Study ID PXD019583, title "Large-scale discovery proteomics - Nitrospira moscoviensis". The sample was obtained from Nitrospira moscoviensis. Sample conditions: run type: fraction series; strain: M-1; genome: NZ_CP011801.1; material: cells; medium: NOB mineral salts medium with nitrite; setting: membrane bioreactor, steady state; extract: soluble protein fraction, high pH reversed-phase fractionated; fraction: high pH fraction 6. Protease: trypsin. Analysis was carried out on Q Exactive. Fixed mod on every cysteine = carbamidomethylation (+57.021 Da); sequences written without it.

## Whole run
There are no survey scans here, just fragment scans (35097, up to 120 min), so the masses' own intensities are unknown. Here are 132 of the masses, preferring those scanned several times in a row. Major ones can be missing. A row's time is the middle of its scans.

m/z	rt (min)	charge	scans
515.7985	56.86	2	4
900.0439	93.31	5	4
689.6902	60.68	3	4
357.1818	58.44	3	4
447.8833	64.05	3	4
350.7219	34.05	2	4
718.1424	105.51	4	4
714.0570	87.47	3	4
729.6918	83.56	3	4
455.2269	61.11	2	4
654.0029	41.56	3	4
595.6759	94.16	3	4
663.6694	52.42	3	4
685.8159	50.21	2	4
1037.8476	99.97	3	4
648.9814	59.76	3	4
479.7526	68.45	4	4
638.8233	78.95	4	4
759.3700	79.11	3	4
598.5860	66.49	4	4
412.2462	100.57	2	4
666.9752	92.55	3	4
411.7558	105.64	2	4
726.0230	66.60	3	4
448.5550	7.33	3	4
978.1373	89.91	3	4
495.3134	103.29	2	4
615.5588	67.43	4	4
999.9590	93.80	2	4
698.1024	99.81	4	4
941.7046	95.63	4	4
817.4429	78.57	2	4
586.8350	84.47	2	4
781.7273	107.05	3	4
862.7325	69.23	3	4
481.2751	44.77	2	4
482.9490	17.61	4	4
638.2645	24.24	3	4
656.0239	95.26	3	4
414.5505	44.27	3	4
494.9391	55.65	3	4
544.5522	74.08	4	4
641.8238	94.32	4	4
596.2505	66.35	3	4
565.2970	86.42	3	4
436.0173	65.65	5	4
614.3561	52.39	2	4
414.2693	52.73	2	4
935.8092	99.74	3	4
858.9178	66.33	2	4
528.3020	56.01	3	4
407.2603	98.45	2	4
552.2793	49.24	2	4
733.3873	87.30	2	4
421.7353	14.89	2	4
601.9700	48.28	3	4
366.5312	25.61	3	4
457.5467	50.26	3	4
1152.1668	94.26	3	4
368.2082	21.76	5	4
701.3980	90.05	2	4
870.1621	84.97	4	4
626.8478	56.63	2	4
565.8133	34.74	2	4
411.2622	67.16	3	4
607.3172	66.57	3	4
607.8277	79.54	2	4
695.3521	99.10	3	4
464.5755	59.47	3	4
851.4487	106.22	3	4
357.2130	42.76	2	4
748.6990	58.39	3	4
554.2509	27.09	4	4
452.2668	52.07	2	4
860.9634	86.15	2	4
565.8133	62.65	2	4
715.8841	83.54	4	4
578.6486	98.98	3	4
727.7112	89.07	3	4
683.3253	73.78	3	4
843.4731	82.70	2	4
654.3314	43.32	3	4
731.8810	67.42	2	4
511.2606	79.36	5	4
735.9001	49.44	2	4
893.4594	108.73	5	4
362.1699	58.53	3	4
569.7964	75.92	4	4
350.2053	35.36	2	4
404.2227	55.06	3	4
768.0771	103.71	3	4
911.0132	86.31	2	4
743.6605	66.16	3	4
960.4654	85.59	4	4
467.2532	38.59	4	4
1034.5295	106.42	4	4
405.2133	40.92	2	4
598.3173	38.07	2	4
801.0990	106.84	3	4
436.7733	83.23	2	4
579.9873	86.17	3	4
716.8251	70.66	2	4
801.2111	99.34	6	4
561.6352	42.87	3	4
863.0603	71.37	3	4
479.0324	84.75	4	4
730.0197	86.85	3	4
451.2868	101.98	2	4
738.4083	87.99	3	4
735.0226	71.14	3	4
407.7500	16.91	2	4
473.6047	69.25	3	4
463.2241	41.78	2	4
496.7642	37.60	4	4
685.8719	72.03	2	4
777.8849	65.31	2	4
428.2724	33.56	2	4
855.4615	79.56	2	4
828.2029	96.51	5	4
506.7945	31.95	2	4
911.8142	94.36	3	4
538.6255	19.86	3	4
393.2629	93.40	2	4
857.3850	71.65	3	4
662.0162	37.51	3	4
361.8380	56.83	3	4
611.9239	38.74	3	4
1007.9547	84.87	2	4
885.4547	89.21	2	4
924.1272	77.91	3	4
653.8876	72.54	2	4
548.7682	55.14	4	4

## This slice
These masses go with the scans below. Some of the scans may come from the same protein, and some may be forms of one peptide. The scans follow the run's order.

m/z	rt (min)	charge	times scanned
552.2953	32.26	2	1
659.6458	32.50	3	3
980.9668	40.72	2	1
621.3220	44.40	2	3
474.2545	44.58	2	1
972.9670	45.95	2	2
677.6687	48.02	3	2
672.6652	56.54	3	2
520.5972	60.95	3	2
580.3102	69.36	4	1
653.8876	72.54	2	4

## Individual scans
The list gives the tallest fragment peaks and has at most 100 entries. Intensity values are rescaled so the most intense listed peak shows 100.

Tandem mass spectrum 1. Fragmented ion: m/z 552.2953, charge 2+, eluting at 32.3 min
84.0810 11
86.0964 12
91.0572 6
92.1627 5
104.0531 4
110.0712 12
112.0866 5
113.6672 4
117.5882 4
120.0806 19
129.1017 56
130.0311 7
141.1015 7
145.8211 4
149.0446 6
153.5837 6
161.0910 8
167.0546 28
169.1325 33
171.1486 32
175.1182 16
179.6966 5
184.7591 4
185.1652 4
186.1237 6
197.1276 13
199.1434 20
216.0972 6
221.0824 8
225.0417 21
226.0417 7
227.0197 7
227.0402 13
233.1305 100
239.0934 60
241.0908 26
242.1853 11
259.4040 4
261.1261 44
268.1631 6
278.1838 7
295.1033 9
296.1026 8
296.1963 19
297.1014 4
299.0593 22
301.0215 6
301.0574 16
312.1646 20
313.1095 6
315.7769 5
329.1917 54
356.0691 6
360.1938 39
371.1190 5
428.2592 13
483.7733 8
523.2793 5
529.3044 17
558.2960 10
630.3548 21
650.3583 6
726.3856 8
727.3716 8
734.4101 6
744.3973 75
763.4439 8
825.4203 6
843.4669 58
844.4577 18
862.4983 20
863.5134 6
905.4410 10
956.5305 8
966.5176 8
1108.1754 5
Matched peaks:
y1: 175.1182
y3: 329.1917
y4: 428.2592
y5: 529.3044
y6: 630.3548
y7: 744.3973
y8: 843.4669
b2: 261.1261
b3: 360.1938
y3-17: 312.1646
y7-18: 726.3856
y7-17: 727.3716
b2-64: 197.1276
b3-64: 296.1963
a2: 233.1305
int NT: 216.0972
immonium L/I: 86.0964
immonium M: 104.0531
immonium R-17: 112.0866
Peptide call: M(ox)LVNTTVPGR (99%)

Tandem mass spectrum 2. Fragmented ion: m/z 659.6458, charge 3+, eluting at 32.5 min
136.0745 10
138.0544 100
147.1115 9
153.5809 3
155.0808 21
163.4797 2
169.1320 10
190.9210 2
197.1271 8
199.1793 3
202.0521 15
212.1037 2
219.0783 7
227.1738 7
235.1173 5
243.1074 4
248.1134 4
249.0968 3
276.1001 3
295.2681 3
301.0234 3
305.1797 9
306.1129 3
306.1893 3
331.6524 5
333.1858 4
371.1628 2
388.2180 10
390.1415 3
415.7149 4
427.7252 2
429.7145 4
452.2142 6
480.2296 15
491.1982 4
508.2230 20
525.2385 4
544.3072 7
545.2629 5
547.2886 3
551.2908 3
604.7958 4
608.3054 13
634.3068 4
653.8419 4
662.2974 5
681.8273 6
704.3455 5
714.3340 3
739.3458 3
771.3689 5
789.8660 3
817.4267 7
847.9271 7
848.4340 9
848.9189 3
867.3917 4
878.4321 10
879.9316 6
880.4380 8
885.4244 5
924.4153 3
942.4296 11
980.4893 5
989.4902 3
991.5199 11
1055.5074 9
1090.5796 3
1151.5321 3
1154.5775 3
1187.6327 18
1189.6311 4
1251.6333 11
Matched peaks:
y1: 147.1115
y3: 305.1797
y4: 452.2142
y5: 551.2908
y6: 608.3054
y7: 771.3689
y8: 885.4244
y9: 942.4296
y10: 1055.5074
y11: 1154.5775
y12: 1251.6333
y17^2: 879.9316
b2: 219.0783
b3: 276.1001
y4-64: 388.2180
y6-64: 544.3072
y8-18: 867.3917
y9-64: 878.4321
y9-18: 924.4153
y10-64: 991.5199
y11-64: 1090.5796
y12-64: 1187.6327
y17-64^2: 847.9271
b2-64: 155.0808
b3-64: 212.1037
b6-64: 525.2385
b7-64: 662.2974
int GGQ: 243.1074
int M(ox)SA: 306.1129
int GGQQ: 371.1628
int M(ox)GGQ: 390.1415
immonium Y: 136.0745
y17-64^2 13C: 848.4340
y17^2 13C: 880.4380
Peptide call: AM(ox)GGQQHPVLGNYGVM(ox)SAK (99%)

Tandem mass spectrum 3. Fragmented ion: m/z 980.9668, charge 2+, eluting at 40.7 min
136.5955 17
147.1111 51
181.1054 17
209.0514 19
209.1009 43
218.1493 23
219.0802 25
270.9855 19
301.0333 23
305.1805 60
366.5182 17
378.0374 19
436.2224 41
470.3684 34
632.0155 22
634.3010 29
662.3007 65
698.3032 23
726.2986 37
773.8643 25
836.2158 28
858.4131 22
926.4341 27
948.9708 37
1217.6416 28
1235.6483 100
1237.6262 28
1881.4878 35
Relative to scan 2, the neutral mass is about 16.00 Da lighter. Recurring here: scan 2's b2, y1 and y3. Shifted by that mass: scan 2's y4 to 436.2224, y9 to 926.4341, y12 to 1235.6483.
Matched peaks:
y1: 147.1111
y2: 218.1493
y3: 305.1805
y4: 436.2224
y9: 926.4341
y12: 1235.6483
b2: 219.0802
b7: 726.2986
y12-18: 1217.6416
b7-64: 662.3007
a7: 698.3032
prec-64^2: 948.9708
Peptide call: AM(ox)GGQQHPVLGNYGVMSAK (90%)

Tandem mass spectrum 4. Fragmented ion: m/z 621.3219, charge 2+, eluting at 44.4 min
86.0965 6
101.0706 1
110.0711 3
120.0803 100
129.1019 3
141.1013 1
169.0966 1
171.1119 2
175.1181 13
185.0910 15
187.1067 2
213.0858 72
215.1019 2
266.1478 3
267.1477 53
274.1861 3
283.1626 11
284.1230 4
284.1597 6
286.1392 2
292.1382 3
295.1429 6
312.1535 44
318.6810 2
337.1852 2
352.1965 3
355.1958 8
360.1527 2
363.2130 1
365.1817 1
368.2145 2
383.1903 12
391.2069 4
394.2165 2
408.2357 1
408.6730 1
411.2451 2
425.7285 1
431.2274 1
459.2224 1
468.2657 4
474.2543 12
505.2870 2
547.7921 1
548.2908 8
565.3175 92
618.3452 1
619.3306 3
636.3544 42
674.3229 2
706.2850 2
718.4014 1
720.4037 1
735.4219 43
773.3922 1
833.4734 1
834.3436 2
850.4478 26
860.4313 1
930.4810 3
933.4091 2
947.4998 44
Matched peaks:
y1: 175.1181
y2: 274.1861
y3: 411.2451
y4: 468.2657
y5: 565.3175
y5^2: 283.1626
y6: 636.3544
y6^2: 318.6810
y7: 735.4219
y7^2: 368.2145
y8: 850.4478
y8^2: 425.7285
y9: 947.4998
y9^2: 474.2543
y10^2: 547.7921
b2: 295.1429
y3-17: 394.2165
y5-17: 548.2908
y6-17: 619.3306
y7-17: 718.4014
y9-17: 930.4810
a2: 267.1477
int AP-28: 141.1013
int AP: 169.0966
int VA: 171.1119
int PD-28: 185.0910
int DV-28: 187.1067
int PD: 213.0858
int DV: 215.1019
int DVA: 286.1392
int PGH: 292.1382
int PDV: 312.1535
int FPD: 360.1527
int PDVA: 383.1903
int PGHV: 391.2069
int FPDV: 459.2224
immonium H: 110.0711
immonium F: 120.0803
Peptide call: FFPDVAPGHVR (99%)

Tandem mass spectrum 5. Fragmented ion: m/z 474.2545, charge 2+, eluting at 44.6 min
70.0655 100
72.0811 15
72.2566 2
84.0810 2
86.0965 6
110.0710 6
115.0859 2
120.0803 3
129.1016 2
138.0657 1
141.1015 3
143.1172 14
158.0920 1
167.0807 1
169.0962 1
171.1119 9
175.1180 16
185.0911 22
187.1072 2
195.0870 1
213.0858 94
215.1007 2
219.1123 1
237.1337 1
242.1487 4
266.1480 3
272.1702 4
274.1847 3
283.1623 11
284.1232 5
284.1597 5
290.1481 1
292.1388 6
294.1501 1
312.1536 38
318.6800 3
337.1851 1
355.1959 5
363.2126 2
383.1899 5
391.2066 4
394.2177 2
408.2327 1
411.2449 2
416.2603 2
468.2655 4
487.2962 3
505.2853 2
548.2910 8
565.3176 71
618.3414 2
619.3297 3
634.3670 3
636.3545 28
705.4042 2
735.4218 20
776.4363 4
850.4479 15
Against scan 4, this peptide measures about 294.13 Da lighter. Shared peaks include scan 4's y3, y4, y5, y5^2, y6, y6^2, y7 and y8.
Matched peaks:
y1: 175.1180
y2: 274.1847
y3: 411.2449
y4: 468.2655
y5: 565.3176
y5^2: 283.1623
y6: 636.3545
y6^2: 318.6800
y7: 735.4218
y8: 850.4479
b2: 213.0858
b3: 312.1536
b4: 383.1899
y1-17: 158.0920
y3-17: 394.2177
y5-17: 548.2910
y6-17: 619.3297
a2: 185.0911
a3: 284.1597
a4: 355.1959
int AP-28: 141.1015
int VA-28: 143.1172
int AP: 169.0962
int VA: 171.1119
int DV-28: 187.1072
int GH: 195.0870
int DV: 215.1007
int HV: 237.1337
int PGH: 292.1388
int PGHV: 391.2066
immonium P: 70.0655
immonium V: 72.0811
immonium H: 110.0710
Peptide call: PDVAPGHVR (99%)

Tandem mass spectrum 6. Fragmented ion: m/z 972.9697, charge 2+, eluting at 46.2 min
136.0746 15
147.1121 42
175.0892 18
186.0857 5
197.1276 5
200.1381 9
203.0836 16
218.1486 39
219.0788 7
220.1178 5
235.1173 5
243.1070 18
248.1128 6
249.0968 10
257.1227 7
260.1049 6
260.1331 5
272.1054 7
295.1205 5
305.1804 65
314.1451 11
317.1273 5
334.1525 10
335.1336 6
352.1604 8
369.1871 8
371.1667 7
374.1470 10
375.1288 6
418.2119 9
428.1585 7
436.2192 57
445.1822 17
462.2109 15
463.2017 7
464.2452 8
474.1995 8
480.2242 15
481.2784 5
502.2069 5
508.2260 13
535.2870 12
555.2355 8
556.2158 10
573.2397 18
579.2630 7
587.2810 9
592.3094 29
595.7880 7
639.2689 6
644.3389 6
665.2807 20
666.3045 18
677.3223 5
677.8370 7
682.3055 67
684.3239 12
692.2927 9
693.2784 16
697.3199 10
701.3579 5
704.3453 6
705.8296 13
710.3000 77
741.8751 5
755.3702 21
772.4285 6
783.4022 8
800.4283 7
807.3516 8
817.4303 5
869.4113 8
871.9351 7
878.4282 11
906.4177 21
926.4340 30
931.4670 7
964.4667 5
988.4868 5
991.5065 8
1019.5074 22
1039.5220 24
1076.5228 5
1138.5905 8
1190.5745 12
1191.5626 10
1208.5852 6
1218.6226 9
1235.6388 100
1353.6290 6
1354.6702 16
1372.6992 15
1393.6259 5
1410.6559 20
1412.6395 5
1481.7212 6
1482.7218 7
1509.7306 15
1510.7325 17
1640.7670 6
Compared with scan 3, this peptide measures about 15.99 Da lighter. Recurring here: that scan's y1, y2, y3, y4, y9 and y12. Shifted by that mass: scan 3's b2 to 203.0836, b7 to 710.3000.
Matched peaks:
y1: 147.1121
y2: 218.1486
y3: 305.1804
y4: 436.2192
y5: 535.2870
y6: 592.3094
y7: 755.3702
y8: 869.4113
y9: 926.4340
y10: 1039.5220
y11: 1138.5905
y12: 1235.6388
y13: 1372.6992
y17^2: 871.9351
b2: 203.0836
b3: 260.1049
b4: 317.1273
b5: 445.1822
b6: 573.2397
b7: 710.3000
b8: 807.3516
b9: 906.4177
b10: 1019.5074
b11: 1076.5228
b12: 1190.5745
b12^2: 595.7880
b13: 1353.6290
b13^2: 677.3223
b14: 1410.6559
b14^2: 705.8296
b15: 1509.7306
b16: 1640.7670
y2-18: 200.1381
y4-18: 418.2119
y12-17: 1218.6226
y13-18: 1354.6702
y14-18^2: 741.8751
b5-17: 428.1585
b6-18: 555.2355
b6-17: 556.2158
b7-18: 692.2927
b7-17: 693.2784
b12-17^2: 587.2810
b14-17: 1393.6259
b14-17^2: 697.3199
a2: 175.0892
a7: 682.3055
a9: 878.4282
a10: 991.5065
a15: 1481.7212
prec-17^2: 964.4667
int GQ: 186.0857
int PV: 197.1276
int MS: 219.0788
int HP: 235.1173
int GGQ: 243.1070
int QQ: 257.1227
int GQQ: 314.1451
int GNY: 335.1336
int GGQQ: 371.1667
int MGGQ: 374.1470
int PVLGNY: 644.3389
immonium Y: 136.0746
a15 13C: 1482.7218
b15 13C: 1510.7325
Peptide call: AMGGQQHPVLGNYGVMSAK (99%)

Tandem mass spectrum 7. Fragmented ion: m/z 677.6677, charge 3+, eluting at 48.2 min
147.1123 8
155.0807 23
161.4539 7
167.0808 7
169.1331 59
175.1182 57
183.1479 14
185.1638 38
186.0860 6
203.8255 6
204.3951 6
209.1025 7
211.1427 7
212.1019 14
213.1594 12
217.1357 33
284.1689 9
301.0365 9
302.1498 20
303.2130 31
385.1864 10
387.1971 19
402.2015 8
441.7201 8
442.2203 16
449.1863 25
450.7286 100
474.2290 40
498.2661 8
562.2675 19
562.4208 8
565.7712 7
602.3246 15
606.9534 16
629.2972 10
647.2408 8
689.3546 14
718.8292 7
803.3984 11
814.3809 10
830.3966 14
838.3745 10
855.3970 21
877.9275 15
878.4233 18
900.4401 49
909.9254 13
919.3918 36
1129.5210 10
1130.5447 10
Matched peaks:
y1: 175.1182
y3: 387.1971
y4: 474.2290
y5: 602.3246
y6: 689.3546
y7: 803.3984
y7^2: 402.2015
y8^2: 450.7286
y11: 1129.5210
y12^2: 629.2972
y17^2: 909.9254
y17^3: 606.9534
b2: 213.1594
y8-18^2: 441.7201
y8-17^2: 442.2203
y17-64^2: 877.9275
a2: 185.1638
int PG: 155.0807
int IP-28: 183.1479
int QG: 186.0860
int IP: 211.1427
int PN: 212.1019
int PGF: 302.1498
int PGFM(ox): 449.1863
int PGFM(ox)I: 562.2675
y17-64^2 13C: 878.4233
Peptide call: VIPGFM(ox)IQGGDPNSKSPDR (99%)

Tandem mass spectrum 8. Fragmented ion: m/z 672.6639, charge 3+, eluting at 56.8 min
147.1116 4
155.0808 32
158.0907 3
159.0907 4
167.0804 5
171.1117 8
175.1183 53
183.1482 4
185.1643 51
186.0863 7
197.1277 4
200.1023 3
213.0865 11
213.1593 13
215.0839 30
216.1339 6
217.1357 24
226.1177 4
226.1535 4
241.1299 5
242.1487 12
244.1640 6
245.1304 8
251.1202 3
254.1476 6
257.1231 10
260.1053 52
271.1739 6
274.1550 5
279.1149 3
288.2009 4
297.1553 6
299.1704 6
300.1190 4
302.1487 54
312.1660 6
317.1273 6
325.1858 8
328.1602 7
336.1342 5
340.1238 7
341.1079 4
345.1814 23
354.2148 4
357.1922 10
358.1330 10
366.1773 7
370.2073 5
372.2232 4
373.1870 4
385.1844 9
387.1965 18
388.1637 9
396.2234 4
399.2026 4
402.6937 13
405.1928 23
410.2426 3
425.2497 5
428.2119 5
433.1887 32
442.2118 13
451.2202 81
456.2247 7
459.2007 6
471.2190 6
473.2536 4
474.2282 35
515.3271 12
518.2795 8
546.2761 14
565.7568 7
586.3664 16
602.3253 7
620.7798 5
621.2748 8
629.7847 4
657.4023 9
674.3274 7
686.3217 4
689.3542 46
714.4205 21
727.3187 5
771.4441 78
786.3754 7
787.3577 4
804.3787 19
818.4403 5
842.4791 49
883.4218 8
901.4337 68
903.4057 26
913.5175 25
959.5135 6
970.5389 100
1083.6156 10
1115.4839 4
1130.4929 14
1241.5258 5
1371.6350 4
Against scan 7, this peptide measures about 15.01 Da lighter. Recurring here: scan 7's b2, y1, y3, y4, y5 and y6.
Matched peaks:
y1: 175.1183
y3: 387.1965
y4: 474.2282
y5: 602.3253
y6: 689.3542
y6^2: 345.1814
y7: 804.3787
y7^2: 402.6937
y8: 901.4337
y8^2: 451.2202
y11: 1130.4929
y11^2: 565.7568
y12^2: 629.7847
y13: 1371.6350
y13^2: 686.3217
b2: 213.1593
y1-17: 158.0907
y7-18: 786.3754
y7-17: 787.3577
y8-18: 883.4218
y8-18^2: 442.2118
y12-17: 1241.5258
y12-18^2: 620.7798
y12-17^2: 621.2748
a2: 185.1643
int IQG: 299.1704
int PN(deam)S: 300.1190
int PGF: 302.1487
int GFM: 336.1342
int QGGD: 358.1330
int MIQ: 373.1870
int PN(deam)SK: 428.2119
int PGFM: 433.1887
int PGFMI: 546.2761
int PGFMIQ: 674.3274
Peptide call: VIPGFMIQGGDPN(deam)SKSPDR (99%)

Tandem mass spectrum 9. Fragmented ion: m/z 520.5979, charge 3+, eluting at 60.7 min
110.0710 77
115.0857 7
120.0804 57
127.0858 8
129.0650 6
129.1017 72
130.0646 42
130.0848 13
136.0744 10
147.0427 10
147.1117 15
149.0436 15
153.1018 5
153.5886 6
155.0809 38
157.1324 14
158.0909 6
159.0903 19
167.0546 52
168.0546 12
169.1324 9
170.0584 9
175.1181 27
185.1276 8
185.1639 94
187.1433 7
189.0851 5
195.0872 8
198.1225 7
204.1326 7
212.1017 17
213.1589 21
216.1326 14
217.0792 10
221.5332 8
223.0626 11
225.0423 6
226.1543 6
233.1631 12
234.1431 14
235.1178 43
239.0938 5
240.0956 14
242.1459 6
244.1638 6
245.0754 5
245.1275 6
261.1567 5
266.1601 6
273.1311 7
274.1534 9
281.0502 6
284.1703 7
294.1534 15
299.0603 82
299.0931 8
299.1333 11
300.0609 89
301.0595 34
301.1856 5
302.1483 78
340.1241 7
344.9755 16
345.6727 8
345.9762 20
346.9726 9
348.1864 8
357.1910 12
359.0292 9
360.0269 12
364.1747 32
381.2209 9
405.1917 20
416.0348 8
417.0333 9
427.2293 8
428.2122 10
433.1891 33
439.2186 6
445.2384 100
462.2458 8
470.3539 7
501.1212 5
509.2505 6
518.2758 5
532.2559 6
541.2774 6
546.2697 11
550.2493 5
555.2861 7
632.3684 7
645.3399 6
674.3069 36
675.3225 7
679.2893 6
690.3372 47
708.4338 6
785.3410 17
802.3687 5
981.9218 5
Compared with scan 8, the neutral mass is about 456.20 Da lighter. Recurring here: scan 8's b2. Moved by the same mass: that scan's y7 to 348.1864 (y3 here), y8 to 445.2384 (y4 here), y11 to 674.3069 (y7 here).
Matched peaks:
y1: 147.1117
y2: 234.1431
y3: 348.1864
y4: 445.2384
y7: 674.3069
y8: 802.3687
b2: 213.1589
b6: 645.3399
y1-18: 129.1017
y1-17: 130.0848
y2-18: 216.1326
y4-18: 427.2293
y4-17: 428.2122
y8-17: 785.3410
a2: 185.1639
int PNS: 299.1333
int PGF: 302.1483
int PGFM: 433.1891
int PGFMI: 546.2697
immonium F: 120.0804
Peptide call: VIPGFMIQGGDPNSK (99%)

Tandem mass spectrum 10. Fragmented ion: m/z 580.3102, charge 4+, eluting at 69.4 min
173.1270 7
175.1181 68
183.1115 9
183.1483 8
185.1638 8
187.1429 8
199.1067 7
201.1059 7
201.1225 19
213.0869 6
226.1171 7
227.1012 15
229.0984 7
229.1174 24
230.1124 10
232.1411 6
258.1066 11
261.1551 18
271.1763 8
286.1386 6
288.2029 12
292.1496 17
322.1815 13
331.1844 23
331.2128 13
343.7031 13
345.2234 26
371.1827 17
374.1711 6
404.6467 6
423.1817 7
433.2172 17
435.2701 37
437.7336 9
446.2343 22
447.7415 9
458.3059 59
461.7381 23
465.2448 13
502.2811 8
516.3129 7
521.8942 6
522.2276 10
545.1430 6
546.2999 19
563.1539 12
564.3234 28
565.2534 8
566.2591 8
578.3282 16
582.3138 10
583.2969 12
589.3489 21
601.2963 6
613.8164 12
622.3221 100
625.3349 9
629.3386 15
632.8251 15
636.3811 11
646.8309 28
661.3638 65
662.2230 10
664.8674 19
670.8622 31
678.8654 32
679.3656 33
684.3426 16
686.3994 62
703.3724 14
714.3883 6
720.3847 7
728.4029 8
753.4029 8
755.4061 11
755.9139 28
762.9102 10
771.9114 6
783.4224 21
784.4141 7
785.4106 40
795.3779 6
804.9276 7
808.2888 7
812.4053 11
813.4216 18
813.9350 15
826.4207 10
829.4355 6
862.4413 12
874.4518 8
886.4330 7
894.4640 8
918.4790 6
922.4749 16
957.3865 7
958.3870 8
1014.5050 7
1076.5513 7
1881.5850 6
Matched peaks:
y1: 175.1181
y2: 232.1411
y3: 331.2128
y4: 446.2343
y5: 583.2969
y5^2: 292.1496
y6: 684.3426
y7: 812.4053
b5: 601.2963
b6: 714.3883
b7: 785.4106
b8: 922.4749
b8^2: 461.7381
b10^2: 582.3138
b11^2: 646.8309
b12^2: 703.3724
b13^3: 502.2811
y5-17: 566.2591
y7-17: 795.3779
y11-17^2: 632.8251
a2: 187.1429
int IAHI: 435.2701
Peptide call: TLDRDIAHIQELVQTHDVGR picked at isotope +2 (90%)

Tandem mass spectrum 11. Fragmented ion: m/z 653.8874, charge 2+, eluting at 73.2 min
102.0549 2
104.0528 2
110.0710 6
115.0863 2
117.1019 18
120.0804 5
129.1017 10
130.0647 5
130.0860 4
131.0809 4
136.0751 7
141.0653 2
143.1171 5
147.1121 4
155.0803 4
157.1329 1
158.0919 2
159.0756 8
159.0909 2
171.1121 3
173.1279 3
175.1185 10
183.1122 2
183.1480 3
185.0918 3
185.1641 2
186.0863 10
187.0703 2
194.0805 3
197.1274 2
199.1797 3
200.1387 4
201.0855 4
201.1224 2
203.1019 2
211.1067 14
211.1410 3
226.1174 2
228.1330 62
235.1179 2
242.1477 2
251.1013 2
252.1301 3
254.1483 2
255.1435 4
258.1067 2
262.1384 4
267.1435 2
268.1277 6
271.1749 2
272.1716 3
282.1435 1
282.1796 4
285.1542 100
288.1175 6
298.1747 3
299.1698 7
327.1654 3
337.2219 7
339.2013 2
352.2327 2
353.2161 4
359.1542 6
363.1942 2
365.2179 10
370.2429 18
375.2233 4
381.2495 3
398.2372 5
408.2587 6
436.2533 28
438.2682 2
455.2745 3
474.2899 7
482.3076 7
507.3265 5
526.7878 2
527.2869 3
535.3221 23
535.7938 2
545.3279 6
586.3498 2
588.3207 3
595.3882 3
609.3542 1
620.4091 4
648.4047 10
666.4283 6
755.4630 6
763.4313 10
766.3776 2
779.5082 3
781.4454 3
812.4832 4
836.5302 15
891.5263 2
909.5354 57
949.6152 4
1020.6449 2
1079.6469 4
Matched peaks:
y1: 147.1121
y2: 262.1384
y3: 375.2233
y4: 474.2899
y5: 545.3279
y7: 755.4630
y8: 812.4832
y9: 909.5354
y9^2: 455.2745
y11: 1079.6469
b2: 228.1330
b3: 285.1542
b4: 398.2372
y1-18: 129.1017
y1-17: 130.0860
y9-18: 891.5263
b2-17: 211.1067
b3-18: 267.1435
b3-17: 268.1277
a2: 200.1387
a4: 370.2429
int GI-28: 143.1171
int PG: 155.0803
int QG-28: 158.0919
int GI: 171.1121
int IP-28: 183.1480
int QG: 186.0863
int IP: 211.1410
int PLA: 282.1796
int QGI: 299.1698
int GPLA: 339.2013
int IPGP: 365.2179
int PLAV: 381.2495
int PGPLA: 436.2533
int PGPLAV: 535.3221
int PLAVLD: 609.3542
Peptide call: VQGIPGPLAVLDK (99%)

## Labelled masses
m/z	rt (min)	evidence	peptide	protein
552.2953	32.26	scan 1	M(ox)LVNTTVPGR	nrtB
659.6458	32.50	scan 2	AM(ox)GGQQHPVLGNYGVM(ox)SAK	Cytochrome ubiquinol oxidase subunit I (A0A0K2GGF2)
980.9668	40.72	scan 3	AM(ox)GGQQHPVLGNYGVMSAK	Cytochrome ubiquinol oxidase subunit I (A0A0K2GGF2)
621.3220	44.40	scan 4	FFPDVAPGHVR	ppiB
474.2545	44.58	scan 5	PDVAPGHVR	ppiB
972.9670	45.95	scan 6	AMGGQQHPVLGNYGVMSAK	Cytochrome ubiquinol oxidase subunit I (A0A0K2GGF2)
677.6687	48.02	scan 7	VIPGFM(ox)IQGGDPNSKSPDR	ppiB
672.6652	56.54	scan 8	VIPGFMIQGGDPN(deam)SKSPDR	ppiB
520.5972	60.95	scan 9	VIPGFMIQGGDPNSK	ppiB
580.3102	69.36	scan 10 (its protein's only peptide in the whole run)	TLDRDIAHIQELVQTHDVGR picked at isotope +2	yqgF (rests on one peptide)
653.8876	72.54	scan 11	VQGIPGPLAVLDK	nrtB

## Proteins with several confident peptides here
- Scans 1 and 11: 2 peptides of Nitrate ABC transporter, integral membrane subunit (Modular protein) (nrtB, A0A0K2G9T2). These scans cover residues 1-10 and 99-111 of its 325 residues.
- Scans 4, 5, 7, 8 and 9: 4 peptides of Peptidyl-prolyl cis-trans isomerase (ppiB, A0A0K2GAE0). These scans cover residues 28-38 and 57-75 of its 169 residues.